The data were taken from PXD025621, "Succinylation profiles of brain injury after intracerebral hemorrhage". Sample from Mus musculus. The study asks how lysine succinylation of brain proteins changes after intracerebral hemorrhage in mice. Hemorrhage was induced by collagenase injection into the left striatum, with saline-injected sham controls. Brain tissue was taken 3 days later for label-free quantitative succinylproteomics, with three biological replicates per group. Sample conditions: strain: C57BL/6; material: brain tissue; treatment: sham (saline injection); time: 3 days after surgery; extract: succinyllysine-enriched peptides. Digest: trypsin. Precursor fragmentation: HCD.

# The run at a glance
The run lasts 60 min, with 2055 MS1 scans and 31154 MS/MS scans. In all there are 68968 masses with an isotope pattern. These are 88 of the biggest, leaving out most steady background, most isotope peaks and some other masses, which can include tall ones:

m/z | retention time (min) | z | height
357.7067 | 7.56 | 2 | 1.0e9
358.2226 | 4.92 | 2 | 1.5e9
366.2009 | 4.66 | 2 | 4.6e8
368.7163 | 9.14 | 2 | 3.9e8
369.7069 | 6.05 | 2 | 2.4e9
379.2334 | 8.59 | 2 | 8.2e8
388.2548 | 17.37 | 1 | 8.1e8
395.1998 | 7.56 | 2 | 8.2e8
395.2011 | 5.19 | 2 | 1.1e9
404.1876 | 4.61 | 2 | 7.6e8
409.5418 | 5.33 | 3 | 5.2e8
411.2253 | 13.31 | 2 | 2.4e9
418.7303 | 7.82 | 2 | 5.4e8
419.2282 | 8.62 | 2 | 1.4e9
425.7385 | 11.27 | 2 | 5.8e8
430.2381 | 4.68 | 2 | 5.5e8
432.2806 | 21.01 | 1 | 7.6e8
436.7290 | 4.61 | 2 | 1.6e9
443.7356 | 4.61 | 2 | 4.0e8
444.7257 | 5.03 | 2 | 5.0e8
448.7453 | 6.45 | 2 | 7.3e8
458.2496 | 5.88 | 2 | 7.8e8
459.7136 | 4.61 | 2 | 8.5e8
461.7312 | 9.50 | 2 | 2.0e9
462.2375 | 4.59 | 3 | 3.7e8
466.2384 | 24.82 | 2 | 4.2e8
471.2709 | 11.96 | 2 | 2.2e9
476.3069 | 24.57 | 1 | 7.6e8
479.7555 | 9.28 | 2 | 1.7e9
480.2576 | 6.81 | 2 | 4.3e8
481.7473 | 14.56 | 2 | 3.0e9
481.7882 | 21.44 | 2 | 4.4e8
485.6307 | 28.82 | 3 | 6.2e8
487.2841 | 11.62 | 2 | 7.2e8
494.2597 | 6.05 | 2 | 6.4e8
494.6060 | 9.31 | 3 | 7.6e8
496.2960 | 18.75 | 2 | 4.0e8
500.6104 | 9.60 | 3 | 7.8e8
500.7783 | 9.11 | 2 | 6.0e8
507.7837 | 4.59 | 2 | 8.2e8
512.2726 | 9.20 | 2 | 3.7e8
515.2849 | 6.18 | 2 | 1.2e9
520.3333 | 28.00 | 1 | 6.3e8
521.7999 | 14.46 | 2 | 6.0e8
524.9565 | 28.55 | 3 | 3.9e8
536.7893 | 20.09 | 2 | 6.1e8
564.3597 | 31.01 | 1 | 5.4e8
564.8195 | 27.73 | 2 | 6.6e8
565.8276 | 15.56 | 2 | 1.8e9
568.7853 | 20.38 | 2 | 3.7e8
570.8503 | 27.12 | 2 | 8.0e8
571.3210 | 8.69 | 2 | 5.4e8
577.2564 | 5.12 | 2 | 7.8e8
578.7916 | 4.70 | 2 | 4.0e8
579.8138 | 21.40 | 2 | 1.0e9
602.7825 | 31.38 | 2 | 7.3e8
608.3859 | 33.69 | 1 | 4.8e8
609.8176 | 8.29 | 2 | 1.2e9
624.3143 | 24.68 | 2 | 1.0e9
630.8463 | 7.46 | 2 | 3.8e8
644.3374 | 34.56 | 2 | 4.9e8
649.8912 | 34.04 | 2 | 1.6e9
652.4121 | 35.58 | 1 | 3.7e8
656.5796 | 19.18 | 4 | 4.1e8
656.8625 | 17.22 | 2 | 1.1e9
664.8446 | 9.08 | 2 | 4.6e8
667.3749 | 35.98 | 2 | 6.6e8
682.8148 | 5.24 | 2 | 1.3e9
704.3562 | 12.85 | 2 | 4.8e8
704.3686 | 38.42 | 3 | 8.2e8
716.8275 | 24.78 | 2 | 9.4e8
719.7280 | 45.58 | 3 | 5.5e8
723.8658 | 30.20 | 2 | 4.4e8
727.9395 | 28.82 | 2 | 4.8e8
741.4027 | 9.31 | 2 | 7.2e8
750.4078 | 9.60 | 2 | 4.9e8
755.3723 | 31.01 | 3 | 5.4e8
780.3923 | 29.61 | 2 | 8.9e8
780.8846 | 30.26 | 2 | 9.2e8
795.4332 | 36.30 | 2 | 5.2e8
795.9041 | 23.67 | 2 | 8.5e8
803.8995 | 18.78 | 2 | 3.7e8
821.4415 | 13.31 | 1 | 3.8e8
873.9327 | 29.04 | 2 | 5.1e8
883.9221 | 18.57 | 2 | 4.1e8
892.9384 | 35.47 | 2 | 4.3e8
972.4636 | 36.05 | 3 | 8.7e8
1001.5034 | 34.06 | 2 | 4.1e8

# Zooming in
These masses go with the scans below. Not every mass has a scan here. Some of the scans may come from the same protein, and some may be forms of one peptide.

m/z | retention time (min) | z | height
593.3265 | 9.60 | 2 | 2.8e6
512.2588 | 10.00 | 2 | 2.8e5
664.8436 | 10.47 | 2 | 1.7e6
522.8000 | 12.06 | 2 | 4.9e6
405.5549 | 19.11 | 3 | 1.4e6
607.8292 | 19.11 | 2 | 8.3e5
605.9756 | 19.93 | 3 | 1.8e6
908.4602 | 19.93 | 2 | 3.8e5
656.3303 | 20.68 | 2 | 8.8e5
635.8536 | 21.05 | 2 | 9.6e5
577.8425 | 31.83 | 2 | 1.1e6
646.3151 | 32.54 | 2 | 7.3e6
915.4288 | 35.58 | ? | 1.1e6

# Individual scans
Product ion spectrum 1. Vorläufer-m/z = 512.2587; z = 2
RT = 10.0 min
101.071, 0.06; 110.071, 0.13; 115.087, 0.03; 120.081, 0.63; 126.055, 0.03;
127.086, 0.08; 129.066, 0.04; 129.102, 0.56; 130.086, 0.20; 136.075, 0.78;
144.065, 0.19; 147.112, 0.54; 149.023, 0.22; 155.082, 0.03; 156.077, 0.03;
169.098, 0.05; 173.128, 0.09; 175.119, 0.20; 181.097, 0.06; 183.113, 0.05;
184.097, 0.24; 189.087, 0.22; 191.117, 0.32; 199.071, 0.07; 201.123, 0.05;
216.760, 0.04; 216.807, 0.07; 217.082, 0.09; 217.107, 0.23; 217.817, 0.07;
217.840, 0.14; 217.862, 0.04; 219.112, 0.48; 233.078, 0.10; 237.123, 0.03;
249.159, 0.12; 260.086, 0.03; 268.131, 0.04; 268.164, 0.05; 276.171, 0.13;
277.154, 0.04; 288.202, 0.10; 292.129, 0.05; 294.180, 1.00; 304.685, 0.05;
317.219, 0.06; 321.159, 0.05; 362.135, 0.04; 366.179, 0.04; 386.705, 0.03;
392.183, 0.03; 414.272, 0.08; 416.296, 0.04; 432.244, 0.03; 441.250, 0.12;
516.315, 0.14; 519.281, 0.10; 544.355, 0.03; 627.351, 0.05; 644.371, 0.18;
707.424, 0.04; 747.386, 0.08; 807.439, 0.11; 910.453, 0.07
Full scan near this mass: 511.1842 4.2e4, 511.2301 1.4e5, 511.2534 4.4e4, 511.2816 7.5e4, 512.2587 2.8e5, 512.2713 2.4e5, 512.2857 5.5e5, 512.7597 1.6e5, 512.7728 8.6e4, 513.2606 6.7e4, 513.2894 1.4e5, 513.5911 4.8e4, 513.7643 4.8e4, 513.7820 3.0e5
Peaks accounted for:
175.119,y1 +R
288.202,y2 +L
516.315,y3 +K(succ)
644.371,y4 +Q
807.439,y5 +Y
217.082,b2 +DT
627.351,y4-17
199.071,b2-18
362.135,b3-18
189.087,a2
101.071,immonium Q
136.075,immonium Y
Likeliest peptide: DTYQK(succ)LR, high

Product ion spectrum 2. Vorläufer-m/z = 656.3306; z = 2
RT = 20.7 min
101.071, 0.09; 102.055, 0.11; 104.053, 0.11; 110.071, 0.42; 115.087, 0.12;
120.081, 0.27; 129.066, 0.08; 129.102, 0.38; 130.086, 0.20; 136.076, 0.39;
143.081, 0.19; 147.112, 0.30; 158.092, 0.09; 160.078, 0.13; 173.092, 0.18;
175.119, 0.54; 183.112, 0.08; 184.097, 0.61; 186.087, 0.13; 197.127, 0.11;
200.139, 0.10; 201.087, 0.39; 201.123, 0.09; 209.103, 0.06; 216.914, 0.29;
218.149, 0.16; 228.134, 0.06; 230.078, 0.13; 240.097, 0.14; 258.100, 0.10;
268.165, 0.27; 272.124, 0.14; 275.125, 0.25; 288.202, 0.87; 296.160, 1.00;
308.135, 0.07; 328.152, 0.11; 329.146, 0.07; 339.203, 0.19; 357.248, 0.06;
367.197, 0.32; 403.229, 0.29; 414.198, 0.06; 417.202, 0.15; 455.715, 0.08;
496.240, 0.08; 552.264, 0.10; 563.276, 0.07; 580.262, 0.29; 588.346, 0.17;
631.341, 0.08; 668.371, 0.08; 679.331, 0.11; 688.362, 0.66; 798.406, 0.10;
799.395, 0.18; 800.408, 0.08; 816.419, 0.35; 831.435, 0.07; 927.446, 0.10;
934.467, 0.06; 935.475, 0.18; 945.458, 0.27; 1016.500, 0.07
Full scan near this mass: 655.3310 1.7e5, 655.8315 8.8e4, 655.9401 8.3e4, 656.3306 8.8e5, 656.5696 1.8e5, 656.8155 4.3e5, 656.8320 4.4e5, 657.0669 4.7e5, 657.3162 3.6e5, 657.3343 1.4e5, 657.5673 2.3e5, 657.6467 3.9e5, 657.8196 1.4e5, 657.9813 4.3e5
Peaks accounted for:
175.119,y1 +R
288.202,y2 +I
403.229,y3 +D
631.341,y4 +K(succ)
688.362,y5 +G
816.419,y6 +Q
945.458,y7 +E
1016.500,y8 +A
296.160,b3 +(pyro)-QLA
367.197,b4 +A
496.240,b5 +E
158.092,y1-17
798.406,y6-18
799.395,y6-17
927.446,y7-18
197.127,a2
268.165,a3
339.203,a4
115.087,AA-28 internal
143.081,AA internal
173.092,AE-28 internal
186.087,QG internal
201.087,AE internal
272.124,AAE internal
329.146,AEQ internal
414.198,QGK(succ) internal
101.071,immonium Q
102.055,immonium E
Likeliest peptide: (pyro)-QLAAEQGK(succ)DIR, very high

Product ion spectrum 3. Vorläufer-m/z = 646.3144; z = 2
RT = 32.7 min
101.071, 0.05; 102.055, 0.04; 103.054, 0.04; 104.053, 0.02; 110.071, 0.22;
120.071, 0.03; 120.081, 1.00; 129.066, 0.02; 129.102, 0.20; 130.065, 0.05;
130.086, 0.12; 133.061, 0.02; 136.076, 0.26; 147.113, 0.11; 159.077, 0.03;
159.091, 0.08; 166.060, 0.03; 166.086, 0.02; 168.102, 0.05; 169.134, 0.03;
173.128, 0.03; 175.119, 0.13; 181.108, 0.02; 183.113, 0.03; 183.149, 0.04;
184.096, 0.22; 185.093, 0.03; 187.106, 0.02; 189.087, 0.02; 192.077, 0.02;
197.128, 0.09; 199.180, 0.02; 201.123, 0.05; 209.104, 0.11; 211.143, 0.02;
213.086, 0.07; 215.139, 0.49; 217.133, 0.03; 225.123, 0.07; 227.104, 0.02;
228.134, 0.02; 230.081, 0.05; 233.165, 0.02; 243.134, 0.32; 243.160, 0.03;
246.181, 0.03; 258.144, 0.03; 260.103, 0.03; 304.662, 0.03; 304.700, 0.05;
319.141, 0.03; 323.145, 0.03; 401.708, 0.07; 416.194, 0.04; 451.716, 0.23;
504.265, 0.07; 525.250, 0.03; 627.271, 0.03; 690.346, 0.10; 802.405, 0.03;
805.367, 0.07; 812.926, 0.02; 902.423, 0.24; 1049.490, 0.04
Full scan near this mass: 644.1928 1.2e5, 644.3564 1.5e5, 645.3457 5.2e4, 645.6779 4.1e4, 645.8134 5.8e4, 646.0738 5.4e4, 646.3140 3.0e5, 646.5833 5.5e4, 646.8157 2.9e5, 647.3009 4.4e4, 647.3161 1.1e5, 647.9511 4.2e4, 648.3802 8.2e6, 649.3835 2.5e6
Peaks accounted for:
147.113,y1 +K
504.265,y3 +K(succ)E
690.346,y4 +W
805.367,y5 +D
902.423,y6 +P
451.716,y6^2
1049.490,y7 +F
525.250,y7^2
243.134,b2 +EL
129.102,y1-18
130.086,y1-17
258.144,y2-18
225.123,b2-18
102.055,a1
215.139,a2
185.093,PD-28 internal
213.086,PD internal
627.271,PDWK(succ) internal
120.081,immonium F
159.091,immonium W
Likeliest peptide: ELFPDWK(succ)EK, very high

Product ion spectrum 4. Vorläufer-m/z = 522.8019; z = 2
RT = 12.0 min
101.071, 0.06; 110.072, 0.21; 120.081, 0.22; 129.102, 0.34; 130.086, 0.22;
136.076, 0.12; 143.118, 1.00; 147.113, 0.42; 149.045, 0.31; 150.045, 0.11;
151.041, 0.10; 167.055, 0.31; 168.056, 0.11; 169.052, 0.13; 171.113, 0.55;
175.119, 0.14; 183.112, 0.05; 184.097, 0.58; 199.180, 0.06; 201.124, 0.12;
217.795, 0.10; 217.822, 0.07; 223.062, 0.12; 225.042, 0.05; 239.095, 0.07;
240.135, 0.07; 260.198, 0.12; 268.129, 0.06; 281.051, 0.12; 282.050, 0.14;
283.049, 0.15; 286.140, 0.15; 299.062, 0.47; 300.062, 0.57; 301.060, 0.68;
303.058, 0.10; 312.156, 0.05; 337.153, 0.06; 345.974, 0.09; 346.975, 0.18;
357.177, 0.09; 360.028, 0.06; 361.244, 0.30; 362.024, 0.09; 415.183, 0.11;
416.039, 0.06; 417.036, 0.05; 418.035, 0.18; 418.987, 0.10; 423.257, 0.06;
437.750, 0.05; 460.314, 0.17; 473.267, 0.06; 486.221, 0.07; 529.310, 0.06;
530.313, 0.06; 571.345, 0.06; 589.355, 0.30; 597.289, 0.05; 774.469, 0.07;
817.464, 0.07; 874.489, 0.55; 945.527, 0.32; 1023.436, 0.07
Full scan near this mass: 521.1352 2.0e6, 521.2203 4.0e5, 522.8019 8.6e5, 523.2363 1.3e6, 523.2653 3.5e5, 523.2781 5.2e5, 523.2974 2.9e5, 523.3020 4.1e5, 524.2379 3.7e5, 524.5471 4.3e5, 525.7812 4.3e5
Peaks accounted for:
147.113,y1 +K
260.198,y2 +I
361.244,y3 +T
460.314,y4 +V
589.355,y5 +E
817.464,y6 +K(succ)
874.489,y7 +G
437.750,y7^2
945.527,y8 +A
473.267,y8^2
171.113,b2 +VA
129.102,y1-18
130.086,y1-17
571.345,y5-18
143.118,a2
357.177,AGK(succ) internal
415.183,GK(succ)E internal
486.221,AGK(succ)E internal
Likeliest peptide: VAGK(succ)EVTIK, very high

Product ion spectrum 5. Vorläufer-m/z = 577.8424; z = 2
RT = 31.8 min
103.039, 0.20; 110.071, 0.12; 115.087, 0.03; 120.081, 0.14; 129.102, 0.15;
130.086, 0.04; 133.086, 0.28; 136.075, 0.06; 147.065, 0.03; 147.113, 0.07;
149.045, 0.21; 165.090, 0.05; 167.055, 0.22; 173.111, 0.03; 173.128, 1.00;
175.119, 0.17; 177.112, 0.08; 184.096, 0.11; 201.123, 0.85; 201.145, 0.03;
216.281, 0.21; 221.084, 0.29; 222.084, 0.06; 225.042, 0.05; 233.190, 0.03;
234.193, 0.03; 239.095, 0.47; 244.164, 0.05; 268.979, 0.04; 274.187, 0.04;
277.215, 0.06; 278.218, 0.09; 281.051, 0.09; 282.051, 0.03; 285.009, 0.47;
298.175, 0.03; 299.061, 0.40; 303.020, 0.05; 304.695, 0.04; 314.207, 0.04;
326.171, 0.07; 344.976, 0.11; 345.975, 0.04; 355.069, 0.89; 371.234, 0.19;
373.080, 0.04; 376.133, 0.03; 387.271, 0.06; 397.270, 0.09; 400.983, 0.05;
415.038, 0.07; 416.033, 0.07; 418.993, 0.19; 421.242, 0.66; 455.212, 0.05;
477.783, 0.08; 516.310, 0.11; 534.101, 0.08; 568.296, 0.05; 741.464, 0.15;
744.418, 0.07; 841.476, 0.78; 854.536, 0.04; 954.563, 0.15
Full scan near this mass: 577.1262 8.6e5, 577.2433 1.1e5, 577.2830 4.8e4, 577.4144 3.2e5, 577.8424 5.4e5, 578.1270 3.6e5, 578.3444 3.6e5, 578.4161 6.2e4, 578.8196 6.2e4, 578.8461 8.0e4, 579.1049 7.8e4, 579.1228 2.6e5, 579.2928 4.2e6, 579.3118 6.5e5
Peaks accounted for:
175.119,y1 +R
274.187,y2 +V
387.271,y3 +I
516.310,y4 +E
744.418,y5 +K(succ)
841.476,y6 +P
421.242,y6^2
954.563,y7 +L
477.783,y7^2
201.123,b2 +SL
314.207,b3 +L
173.128,a2
455.212,PK(succ)E internal
568.296,LPK(succ)E internal
Likeliest peptide: SLLPK(succ)EIVR, high

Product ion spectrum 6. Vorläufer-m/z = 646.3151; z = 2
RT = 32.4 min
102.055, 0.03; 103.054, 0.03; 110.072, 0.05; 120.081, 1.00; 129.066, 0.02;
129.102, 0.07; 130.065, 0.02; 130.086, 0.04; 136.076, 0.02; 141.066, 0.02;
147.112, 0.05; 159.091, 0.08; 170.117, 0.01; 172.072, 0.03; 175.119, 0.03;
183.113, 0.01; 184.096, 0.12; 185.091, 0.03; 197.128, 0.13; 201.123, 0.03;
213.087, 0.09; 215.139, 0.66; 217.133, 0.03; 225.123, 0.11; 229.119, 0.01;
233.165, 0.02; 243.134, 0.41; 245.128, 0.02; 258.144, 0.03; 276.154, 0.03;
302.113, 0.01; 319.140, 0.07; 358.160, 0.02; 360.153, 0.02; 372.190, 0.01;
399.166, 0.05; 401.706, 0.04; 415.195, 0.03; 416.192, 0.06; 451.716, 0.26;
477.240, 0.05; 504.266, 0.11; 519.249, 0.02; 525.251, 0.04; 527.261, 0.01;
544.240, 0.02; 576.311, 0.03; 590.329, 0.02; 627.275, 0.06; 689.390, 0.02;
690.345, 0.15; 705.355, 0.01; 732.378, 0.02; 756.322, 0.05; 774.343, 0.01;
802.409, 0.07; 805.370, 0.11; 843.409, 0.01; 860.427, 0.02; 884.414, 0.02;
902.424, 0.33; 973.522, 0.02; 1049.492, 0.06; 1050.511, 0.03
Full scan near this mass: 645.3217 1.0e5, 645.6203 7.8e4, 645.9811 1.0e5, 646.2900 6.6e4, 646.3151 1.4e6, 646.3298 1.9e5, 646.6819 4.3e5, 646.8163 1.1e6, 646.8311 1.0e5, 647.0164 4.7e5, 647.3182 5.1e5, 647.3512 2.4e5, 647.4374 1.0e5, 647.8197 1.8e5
Same precursor as scan 3 and at about the same time. Shared peaks include scan 3's y1, y3, y4, y5, y6, y6^2, y7 and y7^2.
Peaks accounted for:
147.112,y1 +K
276.154,y2 +E
504.266,y3 +K(succ)
690.345,y4 +W
805.370,y5 +D
902.424,y6 +P
451.716,y6^2
1049.492,y7 +F
525.251,y7^2
243.134,b2 +EL
129.102,y1-18
130.086,y1-17
258.144,y2-18
884.414,y6-18
225.123,b2-18
372.190,b3-18
102.055,a1
215.139,a2
185.091,PD-28 internal
213.087,PD internal
217.133,FP-28 internal
245.128,FP internal
302.113,DW internal
358.160,K(succ)E internal
360.153,FPD internal
399.166,PDW internal
415.195,WK(succ) internal
544.240,WK(succ)E internal
627.275,PDWK(succ) internal
756.322,PDWK(succ)E internal
120.081,immonium F
159.091,immonium W
Likeliest peptide: ELFPDWK(succ)EK, very high

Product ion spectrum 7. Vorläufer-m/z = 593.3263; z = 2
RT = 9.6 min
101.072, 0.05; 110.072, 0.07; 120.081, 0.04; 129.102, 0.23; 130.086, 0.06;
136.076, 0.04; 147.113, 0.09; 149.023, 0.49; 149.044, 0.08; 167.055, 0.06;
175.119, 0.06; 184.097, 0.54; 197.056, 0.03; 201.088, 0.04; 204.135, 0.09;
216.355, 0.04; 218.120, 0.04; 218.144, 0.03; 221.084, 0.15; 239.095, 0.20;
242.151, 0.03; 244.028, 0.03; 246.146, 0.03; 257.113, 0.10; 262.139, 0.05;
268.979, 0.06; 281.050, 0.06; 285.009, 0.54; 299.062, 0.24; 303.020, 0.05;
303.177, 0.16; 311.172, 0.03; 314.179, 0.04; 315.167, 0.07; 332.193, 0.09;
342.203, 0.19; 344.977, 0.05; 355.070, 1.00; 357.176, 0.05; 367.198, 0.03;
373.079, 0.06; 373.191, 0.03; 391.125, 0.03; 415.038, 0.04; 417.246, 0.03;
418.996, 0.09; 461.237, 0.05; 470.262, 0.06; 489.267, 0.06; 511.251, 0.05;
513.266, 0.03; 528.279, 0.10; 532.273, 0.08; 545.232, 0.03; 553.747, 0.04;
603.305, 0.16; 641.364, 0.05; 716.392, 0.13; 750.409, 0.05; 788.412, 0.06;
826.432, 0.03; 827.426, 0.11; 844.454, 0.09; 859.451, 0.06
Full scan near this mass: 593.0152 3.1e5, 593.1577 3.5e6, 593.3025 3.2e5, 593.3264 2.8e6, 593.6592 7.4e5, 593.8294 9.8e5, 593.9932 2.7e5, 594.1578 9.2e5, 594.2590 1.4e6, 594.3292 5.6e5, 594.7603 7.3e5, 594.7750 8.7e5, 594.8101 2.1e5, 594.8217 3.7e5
Peaks accounted for:
147.113,y1 +K
204.135,y2 +G
332.193,y3 +Q
461.237,y4 +E
532.273,y5 +A
603.305,y6 +A
716.392,y7 +L
844.454,y8 +Q
342.203,b2 +LK(succ)
470.262,b3 +Q
129.102,y1-18
130.086,y1-17
315.167,y3-17
827.426,y8-17
528.279,y9-17^2
101.072,immonium Q
Likeliest peptide: LK(succ)QLAAEQGK, very high

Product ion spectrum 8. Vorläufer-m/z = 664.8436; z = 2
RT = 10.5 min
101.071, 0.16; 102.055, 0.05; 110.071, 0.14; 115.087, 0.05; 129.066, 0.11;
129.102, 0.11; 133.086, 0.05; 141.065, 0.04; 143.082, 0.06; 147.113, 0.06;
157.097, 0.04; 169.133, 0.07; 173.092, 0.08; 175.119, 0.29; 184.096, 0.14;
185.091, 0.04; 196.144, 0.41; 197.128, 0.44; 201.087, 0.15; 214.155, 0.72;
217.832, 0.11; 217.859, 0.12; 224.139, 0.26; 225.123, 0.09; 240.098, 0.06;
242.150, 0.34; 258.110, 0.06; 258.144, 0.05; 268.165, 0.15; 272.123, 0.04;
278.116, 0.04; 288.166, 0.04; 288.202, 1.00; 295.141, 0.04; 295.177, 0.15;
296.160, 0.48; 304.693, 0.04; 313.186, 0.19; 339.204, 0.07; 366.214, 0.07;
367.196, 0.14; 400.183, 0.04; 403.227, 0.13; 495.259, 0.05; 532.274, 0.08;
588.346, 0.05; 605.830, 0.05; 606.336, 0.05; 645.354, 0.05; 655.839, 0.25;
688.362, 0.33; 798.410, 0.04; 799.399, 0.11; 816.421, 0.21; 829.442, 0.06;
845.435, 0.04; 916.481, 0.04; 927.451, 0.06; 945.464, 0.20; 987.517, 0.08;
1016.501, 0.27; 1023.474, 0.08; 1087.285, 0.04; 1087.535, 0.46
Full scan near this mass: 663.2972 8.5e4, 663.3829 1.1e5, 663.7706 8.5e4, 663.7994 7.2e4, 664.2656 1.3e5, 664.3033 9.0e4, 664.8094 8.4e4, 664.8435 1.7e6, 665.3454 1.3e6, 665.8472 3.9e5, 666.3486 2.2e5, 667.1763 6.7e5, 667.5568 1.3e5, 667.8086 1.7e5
Against scan 2, this peptide measures about 17.03 Da heavier. Recurring here: scan 2's y1, y2, y3, y5, y6, y7 and y8. Moved by the same mass: scan 2's b3 to 313.186.
Peaks accounted for:
175.119,y1 +R
288.202,y2 +I
403.227,y3 +D
688.362,y5 +GK(succ)
816.421,y6 +Q
945.464,y7 +E
1016.501,y8 +A
1087.535,y9 +A
242.150,b2 +QL
313.186,b3 +A
798.410,y6-18
799.399,y6-17
927.451,y7-18
224.139,b2-18
225.123,b2-17
295.177,b3-18
296.160,b3-17
366.214,b4-18
367.196,b4-17
495.259,b5-18
1023.474,b9-18
101.071,a1
214.155,a2
655.839,prec-18^2
115.087,AA-28 internal
143.082,AA internal
173.092,AE-28 internal
201.087,AE internal
240.098,EQ-18 internal
258.110,EQ internal
272.123,AAE internal
400.183,AAEQ internal
102.055,immonium E
Likeliest peptide: QLAAEQGK(succ)DIR, very high

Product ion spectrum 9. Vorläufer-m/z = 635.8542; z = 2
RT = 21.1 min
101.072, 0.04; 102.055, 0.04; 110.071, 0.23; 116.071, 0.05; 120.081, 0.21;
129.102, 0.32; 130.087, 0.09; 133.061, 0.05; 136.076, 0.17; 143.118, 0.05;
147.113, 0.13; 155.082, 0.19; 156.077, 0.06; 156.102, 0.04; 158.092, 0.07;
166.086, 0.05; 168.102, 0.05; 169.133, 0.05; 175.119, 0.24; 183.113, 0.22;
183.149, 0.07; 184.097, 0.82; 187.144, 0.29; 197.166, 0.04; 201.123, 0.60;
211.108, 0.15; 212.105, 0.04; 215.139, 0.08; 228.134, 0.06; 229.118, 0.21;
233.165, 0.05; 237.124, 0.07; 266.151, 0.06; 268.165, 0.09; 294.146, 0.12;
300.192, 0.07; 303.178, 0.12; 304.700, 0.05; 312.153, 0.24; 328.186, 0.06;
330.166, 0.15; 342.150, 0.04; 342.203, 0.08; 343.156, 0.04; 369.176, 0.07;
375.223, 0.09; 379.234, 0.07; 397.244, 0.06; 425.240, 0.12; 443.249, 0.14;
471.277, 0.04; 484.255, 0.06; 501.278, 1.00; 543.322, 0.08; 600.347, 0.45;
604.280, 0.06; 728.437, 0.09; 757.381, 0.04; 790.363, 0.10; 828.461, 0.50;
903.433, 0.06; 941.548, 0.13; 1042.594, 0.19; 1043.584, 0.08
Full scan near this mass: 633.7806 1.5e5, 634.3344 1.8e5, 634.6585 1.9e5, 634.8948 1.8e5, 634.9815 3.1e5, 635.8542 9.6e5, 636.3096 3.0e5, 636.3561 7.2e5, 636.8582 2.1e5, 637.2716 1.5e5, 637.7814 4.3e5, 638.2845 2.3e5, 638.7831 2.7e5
Peaks accounted for:
175.119,y1 +R
501.278,y5
600.347,y6 +V
828.461,y7 +K(succ)
941.548,y8 +I
471.277,y8^2
1042.594,y9 +T
229.118,b2 +EV
330.166,b3 +T
443.249,b4 +I
158.092,y1-17
484.255,y5-17
211.108,b2-18
312.153,b3-18
425.240,b4-18
102.055,a1
201.123,a2
187.144,TI-28 internal
215.139,TI internal
268.165,VPA internal
300.192,K(succ)V-28 internal
328.186,K(succ)V internal
342.203,IK(succ) internal
Likeliest peptide: EVTIK(succ)VPAGTR, very high

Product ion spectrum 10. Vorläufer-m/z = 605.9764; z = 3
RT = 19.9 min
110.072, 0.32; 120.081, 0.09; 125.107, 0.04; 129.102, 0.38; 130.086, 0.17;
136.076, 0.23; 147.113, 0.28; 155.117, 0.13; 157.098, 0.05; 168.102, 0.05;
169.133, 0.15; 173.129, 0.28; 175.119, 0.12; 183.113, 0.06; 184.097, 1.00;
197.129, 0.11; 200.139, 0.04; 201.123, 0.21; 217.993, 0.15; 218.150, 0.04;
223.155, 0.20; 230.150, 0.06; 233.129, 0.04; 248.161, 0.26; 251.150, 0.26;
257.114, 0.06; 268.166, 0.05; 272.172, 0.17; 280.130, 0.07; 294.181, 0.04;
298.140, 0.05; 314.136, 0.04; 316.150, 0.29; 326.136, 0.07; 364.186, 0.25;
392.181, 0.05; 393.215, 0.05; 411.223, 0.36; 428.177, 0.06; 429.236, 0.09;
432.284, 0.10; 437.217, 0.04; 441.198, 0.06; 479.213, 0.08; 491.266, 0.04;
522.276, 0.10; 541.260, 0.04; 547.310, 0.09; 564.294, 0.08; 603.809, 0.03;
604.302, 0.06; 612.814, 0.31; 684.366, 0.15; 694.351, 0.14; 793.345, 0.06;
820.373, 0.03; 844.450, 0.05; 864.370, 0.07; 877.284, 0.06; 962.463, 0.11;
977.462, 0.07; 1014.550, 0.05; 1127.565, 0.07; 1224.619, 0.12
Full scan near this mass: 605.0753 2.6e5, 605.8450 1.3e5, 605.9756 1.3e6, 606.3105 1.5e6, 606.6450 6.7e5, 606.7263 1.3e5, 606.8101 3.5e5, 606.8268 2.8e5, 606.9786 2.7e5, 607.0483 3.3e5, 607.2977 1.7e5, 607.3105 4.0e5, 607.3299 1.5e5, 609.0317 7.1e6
Peaks accounted for:
147.113,y1 +K
248.161,y2 +T
432.284,y4 +AI
547.310,y5 +D
684.366,y6 +H
1127.565,y10
564.294,y10^2
1224.619,y11 +P
612.814,y11^2
694.351,y12^2 +Y
201.123,b2 +LS
429.236,b3 +K(succ)
129.102,y1-18
130.086,y1-17
230.150,y2-18
603.809,y11-18^2
604.302,y11-17^2
183.113,b2-18
411.223,b3-18
173.129,a2
223.155,LH-28 internal
251.150,LH internal
298.140,SK(succ)-18 internal
314.136,PSE internal
316.150,SK(succ) internal
364.186,K(succ)Y-28 internal
392.181,K(succ)Y internal
428.177,PSEN internal
437.217,LHDA internal
479.213,SK(succ)Y internal
541.260,PSENL internal
110.072,immonium H
136.076,immonium Y
Likeliest peptide: LSK(succ)YPSENLHDAITK, very high

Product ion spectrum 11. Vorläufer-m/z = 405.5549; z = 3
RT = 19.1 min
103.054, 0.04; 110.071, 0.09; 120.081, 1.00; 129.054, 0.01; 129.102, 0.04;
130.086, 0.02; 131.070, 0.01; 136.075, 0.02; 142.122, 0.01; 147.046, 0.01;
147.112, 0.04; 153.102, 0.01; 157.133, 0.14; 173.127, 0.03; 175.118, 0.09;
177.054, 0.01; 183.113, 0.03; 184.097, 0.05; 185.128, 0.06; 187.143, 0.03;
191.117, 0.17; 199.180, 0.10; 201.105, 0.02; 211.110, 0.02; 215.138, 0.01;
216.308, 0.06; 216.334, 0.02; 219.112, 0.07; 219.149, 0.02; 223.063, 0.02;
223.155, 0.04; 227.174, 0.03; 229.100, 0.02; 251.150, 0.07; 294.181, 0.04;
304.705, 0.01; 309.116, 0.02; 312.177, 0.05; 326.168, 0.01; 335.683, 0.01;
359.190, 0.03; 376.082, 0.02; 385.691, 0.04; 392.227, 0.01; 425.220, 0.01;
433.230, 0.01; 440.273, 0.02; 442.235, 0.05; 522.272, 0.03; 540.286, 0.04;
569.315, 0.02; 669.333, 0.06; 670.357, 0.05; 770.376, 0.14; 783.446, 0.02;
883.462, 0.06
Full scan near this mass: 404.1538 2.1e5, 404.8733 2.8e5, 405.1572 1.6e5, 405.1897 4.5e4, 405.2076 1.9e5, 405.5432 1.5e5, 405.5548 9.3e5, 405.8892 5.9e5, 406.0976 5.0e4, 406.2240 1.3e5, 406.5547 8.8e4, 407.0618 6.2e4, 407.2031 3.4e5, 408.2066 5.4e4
Peaks accounted for:
175.118,y1 +R
312.177,y2 +H
540.286,y3 +K(succ)
669.333,y4 +E
770.376,y5 +T
385.691,y5^2
883.462,y6 +L
442.235,y6^2
219.112,b2 +FA
326.168,y4-18^2
433.230,y6-18^2
201.105,b2-18
191.117,a2
157.133,AI-28 internal
185.128,AI internal
187.143,LT-28 internal
199.180,IL-28 internal
215.138,LT internal
227.174,IL internal
110.071,immonium H
120.081,immonium F
Likeliest peptide: FAILTEK(succ)HR, very high

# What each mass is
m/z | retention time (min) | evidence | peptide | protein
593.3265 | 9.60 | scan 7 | LK(succ)QLAAEQGK | Etfdh
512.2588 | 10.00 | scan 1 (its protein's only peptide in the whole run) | DTYQK(succ)LR | Cd9 (rests on one peptide)
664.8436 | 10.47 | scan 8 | QLAAEQGK(succ)DIR | Etfdh
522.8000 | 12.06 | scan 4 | VAGK(succ)EVTIK | Vwa8
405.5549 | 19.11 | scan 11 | FAILTEK(succ)HR | Etfdh
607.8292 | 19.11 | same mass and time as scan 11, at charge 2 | FAILTEK(succ)HR | Etfdh
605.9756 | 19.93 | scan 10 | LSK(succ)YPSENLHDAITK | Vwa8
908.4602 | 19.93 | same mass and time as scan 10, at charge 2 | LSK(succ)YPSENLHDAITK | Vwa8
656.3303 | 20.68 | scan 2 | (pyro)-QLAAEQGK(succ)DIR | Etfdh
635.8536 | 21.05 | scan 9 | EVTIK(succ)VPAGTR | Vwa8
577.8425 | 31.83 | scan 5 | SLLPK(succ)EIVR | Vwa8
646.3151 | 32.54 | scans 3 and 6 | ELFPDWK(succ)EK | Etfdh
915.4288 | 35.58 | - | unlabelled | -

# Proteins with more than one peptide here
- Scans 2, 3, 6, 7, 8 and 11: 4 peptides of Electron transfer flavoprotein-ubiquinone oxidoreductase, mitochondrial (Etfdh, Q921G7). These scans cover residues 86-98, 125-133 and 146-154 of its 616 residues.
- Scans 4, 5, 9 and 10: 4 peptides of von Willebrand factor A domain-containing protein 8 (Vwa8, Q8CC88). These scans cover residues 369-377, 395-409 and 668-682 of its 1905 residues.